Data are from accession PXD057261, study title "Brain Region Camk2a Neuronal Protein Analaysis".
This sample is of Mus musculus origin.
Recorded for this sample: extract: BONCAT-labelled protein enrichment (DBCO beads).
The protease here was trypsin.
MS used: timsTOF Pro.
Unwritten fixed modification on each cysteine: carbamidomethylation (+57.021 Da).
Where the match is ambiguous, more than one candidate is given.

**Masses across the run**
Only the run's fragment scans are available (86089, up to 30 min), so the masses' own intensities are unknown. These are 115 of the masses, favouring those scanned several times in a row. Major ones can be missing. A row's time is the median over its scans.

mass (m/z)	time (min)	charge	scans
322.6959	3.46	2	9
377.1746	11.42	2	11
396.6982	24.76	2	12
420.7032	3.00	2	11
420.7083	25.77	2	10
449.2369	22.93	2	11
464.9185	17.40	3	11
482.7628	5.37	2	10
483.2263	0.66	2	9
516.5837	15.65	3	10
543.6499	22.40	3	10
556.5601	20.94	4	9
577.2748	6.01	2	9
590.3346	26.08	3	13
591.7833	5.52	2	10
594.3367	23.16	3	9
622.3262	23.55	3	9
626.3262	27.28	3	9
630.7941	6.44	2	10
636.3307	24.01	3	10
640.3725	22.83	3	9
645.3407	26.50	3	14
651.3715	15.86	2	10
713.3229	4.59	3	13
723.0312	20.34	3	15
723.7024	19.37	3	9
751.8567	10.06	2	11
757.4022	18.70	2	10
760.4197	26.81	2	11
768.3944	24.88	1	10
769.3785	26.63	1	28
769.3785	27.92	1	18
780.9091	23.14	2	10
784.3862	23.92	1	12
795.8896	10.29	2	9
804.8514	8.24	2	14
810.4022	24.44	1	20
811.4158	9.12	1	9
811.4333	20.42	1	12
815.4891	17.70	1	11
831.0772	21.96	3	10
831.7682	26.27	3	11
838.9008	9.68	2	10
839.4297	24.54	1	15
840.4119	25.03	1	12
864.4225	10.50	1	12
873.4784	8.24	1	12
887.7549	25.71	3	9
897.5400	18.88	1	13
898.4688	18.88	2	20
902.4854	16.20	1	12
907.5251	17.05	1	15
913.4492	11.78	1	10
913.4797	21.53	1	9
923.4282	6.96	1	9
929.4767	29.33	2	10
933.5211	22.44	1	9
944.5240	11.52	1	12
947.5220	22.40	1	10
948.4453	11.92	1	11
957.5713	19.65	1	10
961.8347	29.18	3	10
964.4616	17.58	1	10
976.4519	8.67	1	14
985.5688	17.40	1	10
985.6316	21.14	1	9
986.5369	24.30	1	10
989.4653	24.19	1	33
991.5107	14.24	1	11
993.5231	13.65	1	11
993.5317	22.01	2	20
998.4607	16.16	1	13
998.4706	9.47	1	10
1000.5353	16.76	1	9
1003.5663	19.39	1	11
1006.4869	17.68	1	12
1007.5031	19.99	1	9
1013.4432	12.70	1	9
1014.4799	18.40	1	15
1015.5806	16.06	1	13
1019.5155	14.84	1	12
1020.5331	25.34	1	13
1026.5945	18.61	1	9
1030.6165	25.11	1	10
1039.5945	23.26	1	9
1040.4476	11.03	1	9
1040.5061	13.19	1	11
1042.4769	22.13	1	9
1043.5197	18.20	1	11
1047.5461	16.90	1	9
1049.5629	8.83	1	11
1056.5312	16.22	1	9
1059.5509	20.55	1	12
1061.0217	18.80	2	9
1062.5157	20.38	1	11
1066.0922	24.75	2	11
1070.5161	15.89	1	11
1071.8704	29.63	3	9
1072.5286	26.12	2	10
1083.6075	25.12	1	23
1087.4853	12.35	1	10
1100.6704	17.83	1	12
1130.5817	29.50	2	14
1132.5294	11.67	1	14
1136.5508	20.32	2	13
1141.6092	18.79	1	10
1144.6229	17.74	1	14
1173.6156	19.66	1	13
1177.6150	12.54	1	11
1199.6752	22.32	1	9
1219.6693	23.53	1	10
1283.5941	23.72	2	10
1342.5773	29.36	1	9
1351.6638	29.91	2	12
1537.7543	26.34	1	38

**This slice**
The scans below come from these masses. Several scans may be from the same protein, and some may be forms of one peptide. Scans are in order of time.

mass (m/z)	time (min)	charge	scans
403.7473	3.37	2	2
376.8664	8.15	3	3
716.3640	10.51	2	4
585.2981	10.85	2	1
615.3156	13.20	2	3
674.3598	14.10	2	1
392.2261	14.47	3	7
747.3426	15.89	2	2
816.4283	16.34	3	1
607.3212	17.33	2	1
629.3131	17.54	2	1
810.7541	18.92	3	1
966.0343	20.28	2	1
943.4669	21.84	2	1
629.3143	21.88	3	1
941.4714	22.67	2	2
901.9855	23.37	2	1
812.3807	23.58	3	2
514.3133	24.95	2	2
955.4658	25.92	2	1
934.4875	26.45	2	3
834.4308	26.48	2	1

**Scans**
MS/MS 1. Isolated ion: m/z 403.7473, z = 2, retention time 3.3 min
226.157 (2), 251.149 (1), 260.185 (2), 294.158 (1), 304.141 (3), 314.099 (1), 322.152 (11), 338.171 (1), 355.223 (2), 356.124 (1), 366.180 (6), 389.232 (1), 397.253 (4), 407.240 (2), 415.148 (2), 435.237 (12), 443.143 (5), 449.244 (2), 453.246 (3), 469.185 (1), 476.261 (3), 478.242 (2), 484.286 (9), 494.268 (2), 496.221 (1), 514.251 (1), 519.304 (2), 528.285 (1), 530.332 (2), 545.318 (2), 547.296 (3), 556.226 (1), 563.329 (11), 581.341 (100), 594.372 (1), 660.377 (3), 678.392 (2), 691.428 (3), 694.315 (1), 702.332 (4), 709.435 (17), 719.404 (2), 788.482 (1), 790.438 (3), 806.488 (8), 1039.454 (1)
Top candidate: PKPSHLK (almost certain)
Peak identities:
226.157 → b2
251.149 → int. HL
304.141 → int. PSH-H2O
322.152 → int. PSH
355.223 → y6(2+)
397.253 → y3
435.237 → int. PSHL
484.286 → y4
519.304 → a5
547.296 → b5
563.329 → y5-H2O
581.341 → y5
660.377 → b6
691.428 → y6-H2O
709.435 → y6
806.488 → precursor

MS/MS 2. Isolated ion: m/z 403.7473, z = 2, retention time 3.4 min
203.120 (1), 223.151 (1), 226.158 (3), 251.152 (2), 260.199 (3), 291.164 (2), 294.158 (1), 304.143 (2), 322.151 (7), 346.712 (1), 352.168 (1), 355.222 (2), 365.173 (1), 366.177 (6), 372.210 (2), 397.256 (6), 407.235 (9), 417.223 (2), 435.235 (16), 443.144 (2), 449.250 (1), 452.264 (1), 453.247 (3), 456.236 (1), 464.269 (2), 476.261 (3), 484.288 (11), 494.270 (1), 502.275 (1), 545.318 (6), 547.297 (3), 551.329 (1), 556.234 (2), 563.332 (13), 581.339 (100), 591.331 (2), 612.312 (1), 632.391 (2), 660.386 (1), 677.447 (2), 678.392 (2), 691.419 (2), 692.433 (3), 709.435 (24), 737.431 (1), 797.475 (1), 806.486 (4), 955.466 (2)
Same precursor as scan 1 and at about the same time. Shared peaks include that scan's b2, b5, b6, y3, y4, y5, y6 and y6(2+).
Top candidate: PKPSHLK (almost certain)
Peak identities:
226.158 → b2
251.152 → int. HL
260.199 → y2
304.143 → int. PSH-H2O
322.151 → int. PSH
346.712 → y6-NH3(2+)
355.222 → y6(2+)
397.256 → y3
435.235 → int. PSHL
484.288 → y4
547.297 → b5
563.332 → y5-H2O
581.339 → y5
632.391 → a6
660.386 → b6
691.419 → y6-H2O
709.435 → y6
806.486 → precursor

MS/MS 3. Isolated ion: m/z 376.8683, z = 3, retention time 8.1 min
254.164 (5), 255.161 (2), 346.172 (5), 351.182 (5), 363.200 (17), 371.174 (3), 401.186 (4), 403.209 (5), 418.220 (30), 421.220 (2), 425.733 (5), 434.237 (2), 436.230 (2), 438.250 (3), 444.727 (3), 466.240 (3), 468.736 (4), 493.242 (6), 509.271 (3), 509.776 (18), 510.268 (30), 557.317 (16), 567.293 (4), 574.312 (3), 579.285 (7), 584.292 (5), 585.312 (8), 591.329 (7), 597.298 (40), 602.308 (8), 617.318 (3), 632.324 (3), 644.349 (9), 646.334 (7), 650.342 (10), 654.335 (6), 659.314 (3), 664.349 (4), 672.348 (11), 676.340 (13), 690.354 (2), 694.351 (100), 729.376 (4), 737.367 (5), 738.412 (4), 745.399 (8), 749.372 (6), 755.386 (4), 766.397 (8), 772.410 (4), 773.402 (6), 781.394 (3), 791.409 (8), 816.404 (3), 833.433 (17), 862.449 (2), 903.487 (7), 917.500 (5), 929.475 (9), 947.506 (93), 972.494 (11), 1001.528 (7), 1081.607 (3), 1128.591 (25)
Top candidate: no peptide assigned

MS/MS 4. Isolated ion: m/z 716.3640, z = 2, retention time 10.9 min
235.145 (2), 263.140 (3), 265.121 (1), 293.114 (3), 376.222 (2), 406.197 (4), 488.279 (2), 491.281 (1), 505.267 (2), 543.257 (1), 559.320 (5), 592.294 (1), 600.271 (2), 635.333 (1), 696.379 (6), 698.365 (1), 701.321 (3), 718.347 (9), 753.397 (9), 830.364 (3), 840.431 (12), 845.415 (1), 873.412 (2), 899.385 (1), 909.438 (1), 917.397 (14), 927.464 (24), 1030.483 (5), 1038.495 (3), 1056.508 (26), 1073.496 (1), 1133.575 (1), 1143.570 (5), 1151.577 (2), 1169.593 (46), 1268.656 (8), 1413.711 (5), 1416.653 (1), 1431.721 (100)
Top candidate: YVIESSGHAELAR (almost certain)
Peak identities:
235.145 → a2
263.140 → b2
376.222 → b3
488.279 → y4
505.267 → b4
559.320 → y5
592.294 → b5
696.379 → y6
718.347 → b7-H2O
753.397 → y7
840.431 → y8
845.415 → a8
873.412 → b8
927.464 → y9
1038.495 → y10-H2O
1056.508 → y10
1073.496 → b10
1151.577 → y11-H2O
1169.593 → y11
1268.656 → y12
1431.721 → precursor

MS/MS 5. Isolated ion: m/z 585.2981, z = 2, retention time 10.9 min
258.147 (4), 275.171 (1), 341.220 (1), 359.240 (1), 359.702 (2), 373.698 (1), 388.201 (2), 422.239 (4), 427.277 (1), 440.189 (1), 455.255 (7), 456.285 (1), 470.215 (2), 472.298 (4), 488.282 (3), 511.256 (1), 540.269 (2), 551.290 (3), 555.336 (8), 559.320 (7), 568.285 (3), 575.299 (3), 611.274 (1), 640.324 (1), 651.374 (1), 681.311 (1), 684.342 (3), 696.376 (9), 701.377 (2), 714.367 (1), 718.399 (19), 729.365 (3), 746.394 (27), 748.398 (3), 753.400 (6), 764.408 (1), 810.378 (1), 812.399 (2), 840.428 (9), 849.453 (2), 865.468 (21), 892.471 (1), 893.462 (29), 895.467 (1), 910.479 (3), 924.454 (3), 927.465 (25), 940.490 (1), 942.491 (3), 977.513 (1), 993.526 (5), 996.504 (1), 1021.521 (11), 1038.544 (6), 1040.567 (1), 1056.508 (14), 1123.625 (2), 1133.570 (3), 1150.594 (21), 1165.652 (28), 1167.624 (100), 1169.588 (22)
Relative to scan 4, this peptide measures about 262.13 Da lighter. Shared peaks include scan 4's y4, y5, y6, y7, y8, y9 and y10. Shifted by that mass: scan 4's b8 to 611.274 (b6 here).
Top candidate: IESSGHAELAR (almost certain)
Peak identities:
359.240 → y3
488.282 → y4
559.320 → y5
611.274 → b6
696.376 → y6
753.400 → y7
840.428 → y8
927.465 → y9
1056.508 → y10
1169.588 → precursor

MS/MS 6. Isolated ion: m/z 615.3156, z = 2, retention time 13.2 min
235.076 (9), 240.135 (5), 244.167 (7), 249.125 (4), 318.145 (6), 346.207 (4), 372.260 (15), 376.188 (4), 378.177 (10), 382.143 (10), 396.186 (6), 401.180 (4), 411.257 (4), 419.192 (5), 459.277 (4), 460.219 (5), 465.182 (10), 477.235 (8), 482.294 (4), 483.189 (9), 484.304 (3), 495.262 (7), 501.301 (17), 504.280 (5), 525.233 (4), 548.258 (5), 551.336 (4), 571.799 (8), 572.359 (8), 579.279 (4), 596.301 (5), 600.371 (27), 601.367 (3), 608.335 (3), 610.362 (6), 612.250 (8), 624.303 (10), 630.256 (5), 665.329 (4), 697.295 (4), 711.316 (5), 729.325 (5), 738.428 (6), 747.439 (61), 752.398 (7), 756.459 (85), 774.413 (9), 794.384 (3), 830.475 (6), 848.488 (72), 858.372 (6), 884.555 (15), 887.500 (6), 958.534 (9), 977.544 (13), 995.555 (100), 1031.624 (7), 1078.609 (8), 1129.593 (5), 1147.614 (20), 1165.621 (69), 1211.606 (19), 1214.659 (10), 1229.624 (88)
Top candidate: SM(+15.99)FTFVEKPK (almost certain)
Peak identities:
235.076 → b2
244.167 → y2
249.125 → int. FT
318.145 → b3-CH4SO
372.260 → y3
376.188 → int. FVE
382.143 → b3
419.192 → b4-CH4SO
465.182 → b4-H2O
477.235 → int. TFVE
483.189 → b4
495.262 → int. FTFV
501.301 → y4
504.280 → int. FVEK
571.799 → y9(2+)
600.371 → y5
612.250 → b5-H2O
630.256 → b5
665.329 → b6-CH4SO
711.316 → b6-H2O
729.325 → b6
747.439 → y6
830.475 → y7-H2O
848.488 → y7
858.372 → b7
977.544 → y8-H2O
995.555 → y8
1229.624 → precursor

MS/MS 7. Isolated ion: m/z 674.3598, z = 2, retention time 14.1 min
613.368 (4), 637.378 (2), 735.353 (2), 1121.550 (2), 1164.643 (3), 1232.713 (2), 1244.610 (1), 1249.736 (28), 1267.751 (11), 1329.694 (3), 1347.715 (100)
Top candidate: LLGQRS(+79.97)PVLER (about even)
Peak identities:
613.368 → y5
637.378 → b6-H3PO4
735.353 → b6
1121.550 → y9
1347.715 → precursor

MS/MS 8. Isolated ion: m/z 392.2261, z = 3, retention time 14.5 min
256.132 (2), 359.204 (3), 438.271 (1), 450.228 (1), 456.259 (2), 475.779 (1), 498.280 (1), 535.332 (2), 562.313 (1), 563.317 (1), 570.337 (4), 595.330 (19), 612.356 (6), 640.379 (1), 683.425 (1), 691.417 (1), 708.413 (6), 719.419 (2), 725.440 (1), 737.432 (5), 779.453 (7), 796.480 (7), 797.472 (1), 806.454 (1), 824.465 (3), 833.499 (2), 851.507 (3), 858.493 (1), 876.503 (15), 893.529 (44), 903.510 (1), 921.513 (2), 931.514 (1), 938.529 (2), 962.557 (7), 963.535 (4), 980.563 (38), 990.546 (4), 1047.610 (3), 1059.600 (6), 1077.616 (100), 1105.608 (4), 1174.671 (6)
Top candidate: PPSPALPRPSR (almost certain)
Peak identities:
359.204 → y3
450.228 → b5
498.280 → y4-NH3
535.332 → int. PALPR
563.317 → b6
595.330 → y5-NH3
612.356 → y5
708.413 → y6-NH3
725.440 → y6
779.453 → y7-NH3
796.480 → y7
876.503 → y8-NH3
893.529 → y8
962.557 → y9-H2O
963.535 → y9-NH3
980.563 → y9
1059.600 → y10-H2O
1077.616 → y10
1174.671 → precursor

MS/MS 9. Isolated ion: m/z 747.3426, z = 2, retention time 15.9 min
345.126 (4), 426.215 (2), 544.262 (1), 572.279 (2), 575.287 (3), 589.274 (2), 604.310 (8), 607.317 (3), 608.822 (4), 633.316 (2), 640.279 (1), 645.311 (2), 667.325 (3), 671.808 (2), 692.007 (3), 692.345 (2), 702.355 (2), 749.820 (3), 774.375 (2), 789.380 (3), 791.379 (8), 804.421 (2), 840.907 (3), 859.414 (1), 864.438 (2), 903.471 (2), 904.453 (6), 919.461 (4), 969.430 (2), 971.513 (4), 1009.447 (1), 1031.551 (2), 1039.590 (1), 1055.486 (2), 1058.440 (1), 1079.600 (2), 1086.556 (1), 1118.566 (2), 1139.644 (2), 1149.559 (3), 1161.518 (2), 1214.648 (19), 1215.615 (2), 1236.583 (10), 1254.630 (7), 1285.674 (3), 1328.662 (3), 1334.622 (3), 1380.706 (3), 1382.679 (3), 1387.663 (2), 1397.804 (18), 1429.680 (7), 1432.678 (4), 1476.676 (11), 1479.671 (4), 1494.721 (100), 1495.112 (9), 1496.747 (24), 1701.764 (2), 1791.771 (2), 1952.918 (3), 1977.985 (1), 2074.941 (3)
Top candidate: CPSPTM(+15.99)SLPSSWK (highly likely)
Peak identities:
345.126 → b3
575.287 → y10(2+)
604.310 → y5
667.325 → y12(2+)
804.421 → y7
969.430 → b9-H2O
1149.559 → y10
1236.583 → y11

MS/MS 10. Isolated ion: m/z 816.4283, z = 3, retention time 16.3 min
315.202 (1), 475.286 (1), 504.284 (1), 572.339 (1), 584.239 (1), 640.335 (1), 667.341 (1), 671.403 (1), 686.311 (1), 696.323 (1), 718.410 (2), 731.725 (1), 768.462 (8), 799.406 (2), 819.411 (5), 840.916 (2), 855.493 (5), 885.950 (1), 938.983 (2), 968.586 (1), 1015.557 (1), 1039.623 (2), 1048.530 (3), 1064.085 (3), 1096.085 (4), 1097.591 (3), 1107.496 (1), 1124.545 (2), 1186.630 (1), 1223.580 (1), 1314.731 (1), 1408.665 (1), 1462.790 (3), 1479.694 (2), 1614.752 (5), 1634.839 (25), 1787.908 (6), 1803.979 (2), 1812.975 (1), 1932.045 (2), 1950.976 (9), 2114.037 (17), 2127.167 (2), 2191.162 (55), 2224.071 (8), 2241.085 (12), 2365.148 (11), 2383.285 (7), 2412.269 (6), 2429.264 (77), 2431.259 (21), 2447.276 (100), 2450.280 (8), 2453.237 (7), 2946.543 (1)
Top candidate: QQPYQM(+15.99)RPSLYALSPVKEPAK (highly likely)
Peak identities:
315.202 → y3
572.339 → y5
671.403 → y6
696.323 → b11-NH3(2+)
768.462 → y7
855.493 → y8
968.586 → y9
1039.623 → y10
1064.085 → y19-CH4SO(2+)
1096.085 → y19(2+)
1408.665 → b11
1479.694 → b12
2127.167 → y19-CH4SO
2191.162 → y19
2447.276 → precursor

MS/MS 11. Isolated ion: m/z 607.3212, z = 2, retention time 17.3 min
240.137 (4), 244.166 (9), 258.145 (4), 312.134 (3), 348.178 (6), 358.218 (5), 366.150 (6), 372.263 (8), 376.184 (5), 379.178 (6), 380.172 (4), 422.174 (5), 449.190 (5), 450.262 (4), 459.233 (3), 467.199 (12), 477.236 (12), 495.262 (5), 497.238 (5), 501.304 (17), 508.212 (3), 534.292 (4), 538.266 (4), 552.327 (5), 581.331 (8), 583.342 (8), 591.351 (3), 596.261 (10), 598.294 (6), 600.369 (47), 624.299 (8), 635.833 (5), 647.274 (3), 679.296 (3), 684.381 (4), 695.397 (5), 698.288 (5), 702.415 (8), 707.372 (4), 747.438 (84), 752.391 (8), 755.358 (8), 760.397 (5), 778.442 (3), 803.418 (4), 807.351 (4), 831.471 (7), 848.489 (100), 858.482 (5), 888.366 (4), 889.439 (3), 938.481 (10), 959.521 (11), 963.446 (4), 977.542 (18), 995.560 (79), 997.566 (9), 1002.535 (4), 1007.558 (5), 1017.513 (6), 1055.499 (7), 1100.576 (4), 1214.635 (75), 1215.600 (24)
Compared with scan 6, this peptide measures about 15.99 Da lighter. Recurring here: that scan's y2, y3, y4, y5, y6, y7 and y8. Moved by the same mass: scan 6's b3 to 366.150, b4 to 467.199.
Top candidate: SMFTFVEKPK (almost certain)
Peak identities:
240.137 → int. EK-H2O
244.166 → y2
258.145 → int. EK
366.150 → b3
372.263 → y3
449.190 → b4-H2O
467.199 → b4
477.236 → int. TFVE
495.262 → int. FTFV
501.304 → y4
583.342 → y5-NH3
596.261 → b5-H2O
600.369 → y5
747.438 → y6
831.471 → y7-NH3
848.489 → y7
977.542 → y8-H2O
995.560 → y8

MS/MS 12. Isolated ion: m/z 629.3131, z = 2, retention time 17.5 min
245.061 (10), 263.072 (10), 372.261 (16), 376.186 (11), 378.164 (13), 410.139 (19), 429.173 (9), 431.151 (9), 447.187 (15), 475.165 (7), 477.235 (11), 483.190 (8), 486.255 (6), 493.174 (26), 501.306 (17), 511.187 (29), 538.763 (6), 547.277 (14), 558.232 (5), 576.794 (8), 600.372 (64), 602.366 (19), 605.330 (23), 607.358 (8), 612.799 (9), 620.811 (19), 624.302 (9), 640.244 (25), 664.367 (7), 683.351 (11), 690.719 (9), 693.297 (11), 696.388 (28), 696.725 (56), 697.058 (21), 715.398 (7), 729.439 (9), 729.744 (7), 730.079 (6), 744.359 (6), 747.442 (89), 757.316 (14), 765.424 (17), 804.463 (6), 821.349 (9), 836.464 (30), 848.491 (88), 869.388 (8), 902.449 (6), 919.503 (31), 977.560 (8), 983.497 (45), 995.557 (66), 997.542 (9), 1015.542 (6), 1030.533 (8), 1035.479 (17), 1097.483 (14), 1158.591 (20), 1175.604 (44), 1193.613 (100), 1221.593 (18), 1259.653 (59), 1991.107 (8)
Against scan 6, the neutral mass is about 27.99 Da heavier. Recurring here: that scan's y3, y4, y5, y6, y7 and y8. Shifted by that mass: scan 6's b2 to 263.072, b3 to 410.139, b4 to 511.187.
Top candidate: (+27.99)-SM(+15.99)FTFVEKPK (highly likely)
Peak identities:
245.061 → b2-H2O
263.072 → b2
372.261 → y3
376.186 → int. FVE
410.139 → b3
447.187 → b4-CH4SO
477.235 → int. TFVE
483.190 → a4
493.174 → b4-H2O
501.306 → y4
511.187 → b4
600.372 → y5
640.244 → b5-H2O
729.439 → y6-H2O
747.442 → y6
848.491 → y7
995.557 → y8

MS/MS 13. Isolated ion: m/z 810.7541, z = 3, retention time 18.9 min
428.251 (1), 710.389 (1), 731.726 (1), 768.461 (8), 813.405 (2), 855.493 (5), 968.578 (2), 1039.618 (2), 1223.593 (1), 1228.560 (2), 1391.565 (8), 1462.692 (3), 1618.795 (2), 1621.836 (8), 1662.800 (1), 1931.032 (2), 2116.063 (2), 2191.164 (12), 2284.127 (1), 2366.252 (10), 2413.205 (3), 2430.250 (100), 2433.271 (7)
Compared with scan 10, the neutral mass is about 17.02 Da lighter. The peaks in common include scan 10's y7, y8, y9, y10 and y19. Shifted by that mass: scan 10's b12 to 1462.692.
Top candidate: (-17.03)-QQPYQM(+15.99)RPSLYALSPVKEPAK (highly likely)
Peak identities:
428.251 → y8(2+)
768.461 → y7
855.493 → y8
968.578 → y9
1039.618 → y10
1462.692 → b12
1662.800 → b14
1931.032 → y17
2116.063 → b18
2191.164 → y19
2284.127 → b20
2430.250 → precursor

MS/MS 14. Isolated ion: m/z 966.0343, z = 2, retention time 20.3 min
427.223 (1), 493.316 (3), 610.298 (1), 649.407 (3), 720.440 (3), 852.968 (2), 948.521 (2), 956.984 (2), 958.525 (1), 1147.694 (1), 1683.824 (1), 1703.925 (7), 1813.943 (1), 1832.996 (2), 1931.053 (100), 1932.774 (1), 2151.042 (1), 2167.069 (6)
Top candidate: VQGGALEESQLVAGVAFKK (highly likely)
Peak identities:
493.316 → y4
649.407 → y6
720.440 → y7
1147.694 → y11
1703.925 → y17

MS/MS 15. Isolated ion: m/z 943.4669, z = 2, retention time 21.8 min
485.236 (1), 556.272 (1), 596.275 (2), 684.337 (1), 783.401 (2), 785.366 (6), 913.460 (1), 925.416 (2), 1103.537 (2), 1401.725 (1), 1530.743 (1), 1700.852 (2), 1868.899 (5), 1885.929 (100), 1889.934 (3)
Top candidate: NAGIEAQVW(+3.99)KPSFCFK (about even)
Peak identities:
485.236 → b5
556.272 → b6
684.337 → b7
783.401 → b8
785.366 → y6
913.460 → y7
1103.537 → y8
1530.743 → y12
1700.852 → y14
1885.929 → precursor

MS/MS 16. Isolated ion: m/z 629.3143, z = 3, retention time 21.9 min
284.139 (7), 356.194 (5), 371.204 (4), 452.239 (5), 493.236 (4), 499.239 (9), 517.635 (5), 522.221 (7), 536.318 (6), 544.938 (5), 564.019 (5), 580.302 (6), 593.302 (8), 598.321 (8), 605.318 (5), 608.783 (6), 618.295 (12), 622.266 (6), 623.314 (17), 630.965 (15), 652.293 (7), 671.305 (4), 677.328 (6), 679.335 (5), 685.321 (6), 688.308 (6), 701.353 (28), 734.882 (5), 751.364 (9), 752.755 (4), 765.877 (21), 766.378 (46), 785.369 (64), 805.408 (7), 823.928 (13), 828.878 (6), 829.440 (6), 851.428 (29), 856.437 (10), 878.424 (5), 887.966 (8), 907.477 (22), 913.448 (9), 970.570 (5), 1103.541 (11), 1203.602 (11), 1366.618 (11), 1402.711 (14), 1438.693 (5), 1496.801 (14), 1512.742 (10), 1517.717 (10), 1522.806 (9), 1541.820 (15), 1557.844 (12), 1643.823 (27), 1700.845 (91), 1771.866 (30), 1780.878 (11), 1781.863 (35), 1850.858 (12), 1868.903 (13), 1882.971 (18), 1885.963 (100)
Top candidate: NAGIEAQVW(+3.99)KPSFCFK (highly likely)
Peak identities:
356.194 → b4
593.302 → y9-NH3(2+)
623.314 → precursor-H2O(3+)
688.308 → y5
701.353 → y11(2+)
765.877 → y12(2+)
766.378 → b8-NH3
785.369 → y6
913.448 → y7
1103.541 → y8
1512.742 → y12-H2O
1643.823 → y13
1700.845 → y14
1771.866 → y15

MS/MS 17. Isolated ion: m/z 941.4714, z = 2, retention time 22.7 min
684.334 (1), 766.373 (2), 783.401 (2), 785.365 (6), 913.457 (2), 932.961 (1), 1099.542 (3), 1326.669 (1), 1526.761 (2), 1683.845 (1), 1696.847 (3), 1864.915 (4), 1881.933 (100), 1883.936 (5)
Relative to scan 16, this peptide measures about 3.99 Da lighter. Shared peaks include scan 16's y6 and y7. Shifted by that mass: that scan's y8 to 1099.542, y14 to 1696.847.
Top candidate: NAGIEAQVWKPSFCFK (highly likely)
Peak identities:
684.334 → b7
766.373 → b8-NH3
783.401 → b8
785.365 → y6
913.457 → y7
932.961 → precursor-NH3(2+)
1099.542 → y8
1326.669 → y10
1526.761 → y12
1696.847 → y14
1881.933 → precursor

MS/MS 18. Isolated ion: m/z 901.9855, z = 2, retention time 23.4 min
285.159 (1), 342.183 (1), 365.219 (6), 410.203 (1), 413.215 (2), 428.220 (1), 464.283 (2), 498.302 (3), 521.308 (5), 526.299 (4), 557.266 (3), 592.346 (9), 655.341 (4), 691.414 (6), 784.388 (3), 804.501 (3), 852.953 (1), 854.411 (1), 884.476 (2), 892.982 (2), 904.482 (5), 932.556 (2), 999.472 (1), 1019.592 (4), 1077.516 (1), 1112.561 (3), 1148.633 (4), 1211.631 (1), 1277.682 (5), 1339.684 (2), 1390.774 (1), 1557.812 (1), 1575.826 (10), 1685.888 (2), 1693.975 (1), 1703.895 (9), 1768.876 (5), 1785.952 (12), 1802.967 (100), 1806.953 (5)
Compared with scan 14, the neutral mass is about 128.10 Da lighter. Shifted by that mass: scan 14's y4 to 365.219 (y3 here), y6 to 521.308 (y5 here), y7 to 592.346 (y6 here), y11 to 1019.592 (y10 here), y17 to 1575.826 (y16 here).
Top candidate: VQGGALEESQLVAGVAFK (almost certain)
Peak identities:
285.159 → b3
342.183 → b4
365.219 → y3
413.215 → b5
464.283 → y4
498.302 → a6
521.308 → y5
526.299 → b6
592.346 → y6
655.341 → b7
691.414 → y7
784.388 → b8
804.501 → y8
892.982 → precursor-H2O(2+)
932.556 → y9
999.472 → b10
1019.592 → y10
1112.561 → b11
1148.633 → y11
1211.631 → b12
1277.682 → y12
1339.684 → b14
1390.774 → y13
1557.812 → y16-H2O
1575.826 → y16
1685.888 → y17-H2O
1703.895 → y17
1802.967 → precursor

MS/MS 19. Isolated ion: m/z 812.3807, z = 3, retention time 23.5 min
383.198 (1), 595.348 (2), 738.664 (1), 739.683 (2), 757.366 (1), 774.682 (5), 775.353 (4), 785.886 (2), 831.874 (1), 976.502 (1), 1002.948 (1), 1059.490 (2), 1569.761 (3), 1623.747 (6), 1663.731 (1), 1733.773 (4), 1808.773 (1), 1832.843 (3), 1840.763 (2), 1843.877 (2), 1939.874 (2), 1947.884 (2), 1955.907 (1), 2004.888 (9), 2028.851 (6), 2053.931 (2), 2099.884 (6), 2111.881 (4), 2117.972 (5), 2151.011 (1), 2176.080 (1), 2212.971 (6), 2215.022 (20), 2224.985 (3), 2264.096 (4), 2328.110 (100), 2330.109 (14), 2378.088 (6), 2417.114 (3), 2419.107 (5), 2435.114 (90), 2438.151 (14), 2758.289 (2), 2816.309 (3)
Top candidate: LPIGDVATQYFADRDM(+31.99)FCAGR (less likely) or MAGKTSDSSIKWQLCYDMSAR (less likely)
More than one sequence is compatible with the scan.
Peak identities, taking the likeliest candidate:
595.348 → b6
774.682 → y20(3+)
1840.763 → y15
1939.874 → y16
1955.907 → b17-NH3
2111.881 → y18
2224.985 → y19
2435.114 → precursor

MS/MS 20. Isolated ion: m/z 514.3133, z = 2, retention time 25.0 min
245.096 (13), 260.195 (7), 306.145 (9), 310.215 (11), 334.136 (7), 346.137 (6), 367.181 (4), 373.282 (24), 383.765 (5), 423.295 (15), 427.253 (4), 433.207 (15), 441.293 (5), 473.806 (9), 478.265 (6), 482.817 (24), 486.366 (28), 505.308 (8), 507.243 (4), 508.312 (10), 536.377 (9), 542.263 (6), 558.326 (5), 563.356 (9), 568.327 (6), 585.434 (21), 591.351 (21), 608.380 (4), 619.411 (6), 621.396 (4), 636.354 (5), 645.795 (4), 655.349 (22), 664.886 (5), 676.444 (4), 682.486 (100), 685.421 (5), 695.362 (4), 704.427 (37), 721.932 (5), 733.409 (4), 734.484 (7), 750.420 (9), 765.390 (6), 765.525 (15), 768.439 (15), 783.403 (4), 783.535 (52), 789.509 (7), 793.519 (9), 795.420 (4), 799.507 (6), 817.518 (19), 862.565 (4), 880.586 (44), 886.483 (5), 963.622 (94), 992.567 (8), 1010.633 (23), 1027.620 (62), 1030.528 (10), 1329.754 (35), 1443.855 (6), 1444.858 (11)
Top candidate: M(+15.99)PTPVILLK (almost certain)
Peak identities:
245.096 → b2
260.195 → y2
310.215 → int. PVI
373.282 → y3
423.295 → int. PVIL
478.265 → b5-CH4SO
486.366 → y4
505.308 → precursor-H2O(2+)
508.312 → int. PTPVI
536.377 → int. PVILL
542.263 → b5
585.434 → y5
591.351 → b6-CH4SO
621.396 → int. PTPVIL
655.349 → b6
682.486 → y6
750.420 → b7-H2O
765.525 → y7-H2O
768.439 → b7
783.535 → y7
817.518 → b8-CH4SO
880.586 → y8
1027.620 → precursor

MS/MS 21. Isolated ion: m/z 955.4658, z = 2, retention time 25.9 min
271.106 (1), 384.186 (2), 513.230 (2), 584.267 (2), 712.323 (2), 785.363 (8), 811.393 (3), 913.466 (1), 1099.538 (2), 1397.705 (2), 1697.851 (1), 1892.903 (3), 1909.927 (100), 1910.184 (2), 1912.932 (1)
Compared with scan 17, this peptide measures about 27.99 Da heavier. The peaks in common include scan 17's y6, y7 and y8. Moved by the same mass: scan 17's b7 to 712.323, b8 to 811.393.
Top candidate: (+27.99)-NAGIEAQVWKPSFCFK (highly likely)
Peak identities:
271.106 → b3
384.186 → b4
513.230 → b5
584.267 → b6
712.323 → b7
785.363 → y6
811.393 → b8
913.466 → y7
1099.538 → y8
1397.705 → y11
1909.927 → precursor

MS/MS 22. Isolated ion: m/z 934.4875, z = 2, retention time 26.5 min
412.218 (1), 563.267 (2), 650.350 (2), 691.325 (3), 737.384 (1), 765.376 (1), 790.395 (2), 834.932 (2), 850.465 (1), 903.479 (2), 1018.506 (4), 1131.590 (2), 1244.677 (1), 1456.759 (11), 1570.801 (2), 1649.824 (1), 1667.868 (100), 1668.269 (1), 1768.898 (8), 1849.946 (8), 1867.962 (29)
Top candidate: VTPNPDLLDLVQTADEK (almost certain)
Peak identities:
412.218 → b4
563.267 → y5
650.350 → int. PNPDLL
691.325 → y6
737.384 → b7
790.395 → y7
850.465 → b8
903.479 → y8
1018.506 → y9
1131.590 → y10
1244.677 → y11
1456.759 → y13
1570.801 → y14
1649.824 → y15-H2O
1768.898 → y16
1867.962 → precursor

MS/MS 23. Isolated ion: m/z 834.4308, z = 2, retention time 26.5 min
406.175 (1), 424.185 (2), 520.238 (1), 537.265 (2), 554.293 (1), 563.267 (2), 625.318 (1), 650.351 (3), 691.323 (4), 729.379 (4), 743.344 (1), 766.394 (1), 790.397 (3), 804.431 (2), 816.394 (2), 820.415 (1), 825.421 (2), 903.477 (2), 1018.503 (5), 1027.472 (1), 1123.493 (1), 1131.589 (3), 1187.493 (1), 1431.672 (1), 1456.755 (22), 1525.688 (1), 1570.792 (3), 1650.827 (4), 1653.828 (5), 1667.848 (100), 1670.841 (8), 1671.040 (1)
Against scan 22, this peptide measures about 200.11 Da lighter. The peaks in common include that scan's y5, y6, y7, y8, y9, y10, y13 and y14. Shifted by that mass: scan 22's b7 to 537.265 (b5 here), b8 to 650.351 (b6 here).
Top candidate: PNPDLLDLVQTADEK (almost certain)
Peak identities:
406.175 → b4-H2O
424.185 → b4
520.238 → b5-NH3
537.265 → b5
563.267 → y5
650.351 → b6
691.323 → y6
790.397 → y7
825.421 → precursor-H2O(2+)
903.477 → y8
1018.503 → y9
1131.589 → y10
1456.755 → y13
1570.792 → y14
1667.848 → precursor

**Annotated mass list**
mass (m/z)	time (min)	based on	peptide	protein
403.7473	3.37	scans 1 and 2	PKPSHLK	Synpo
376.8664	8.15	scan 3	unknown	-
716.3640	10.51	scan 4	YVIESSGHAELAR	Synpo
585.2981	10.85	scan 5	IESSGHAELAR	Synpo
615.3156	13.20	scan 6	SM(+15.99)FTFVEKPK	Synpo
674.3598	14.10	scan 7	LLGQRS(+79.97)PVLER (uncertain)	Synpo, if the peptide is right
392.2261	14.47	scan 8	PPSPALPRPSR	Synpo
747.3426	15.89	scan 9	CPSPTM(+15.99)SLPSSWK	Synpo
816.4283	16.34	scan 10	QQPYQM(+15.99)RPSLYALSPVKEPAK	Synpo
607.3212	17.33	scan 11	SMFTFVEKPK	Synpo
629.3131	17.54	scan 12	(+27.99)-SM(+15.99)FTFVEKPK	Synpo
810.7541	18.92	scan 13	(-17.03)-QQPYQM(+15.99)RPSLYALSPVKEPAK	Synpo
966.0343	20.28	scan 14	VQGGALEESQLVAGVAFKK	Cct7
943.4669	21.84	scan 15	NAGIEAQVW(+3.99)KPSFCFK (only a guess)	Synpo, if the peptide is right
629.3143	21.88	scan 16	NAGIEAQVW(+3.99)KPSFCFK	Synpo
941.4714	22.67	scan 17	NAGIEAQVWKPSFCFK	Synpo
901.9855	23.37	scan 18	VQGGALEESQLVAGVAFK	Cct7
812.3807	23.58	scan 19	LPIGDVATQYFADRDM(+31.99)FCAGR (only a guess)	Cct7, if the peptide is right
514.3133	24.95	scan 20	M(+15.99)PTPVILLK	Cct7
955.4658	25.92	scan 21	(+27.99)-NAGIEAQVWKPSFCFK	Synpo
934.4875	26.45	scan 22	VTPNPDLLDLVQTADEK	Synpo
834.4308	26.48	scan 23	PNPDLLDLVQTADEK	Synpo

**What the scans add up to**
- Scans 1, 2, 4, 5, 6, 8, 9, 10, 11, 12, 13, 16, 17, 21, 22 and 23: 10 peptides of Synaptopodin (Synpo, Q8CC35). These scans cover residues 580-586, 610-636, 725-750, 792-812, 852-862 and 914-929 of its 929 residues. Scans 7 and 15 may belong here too.
- Scans 14, 18 and 20: 3 peptides of T-complex protein 1 subunit eta (Cct7, P80313). These scans cover residues 2-10 and 200-218 of its 544 residues. Scan 19 may belong here too.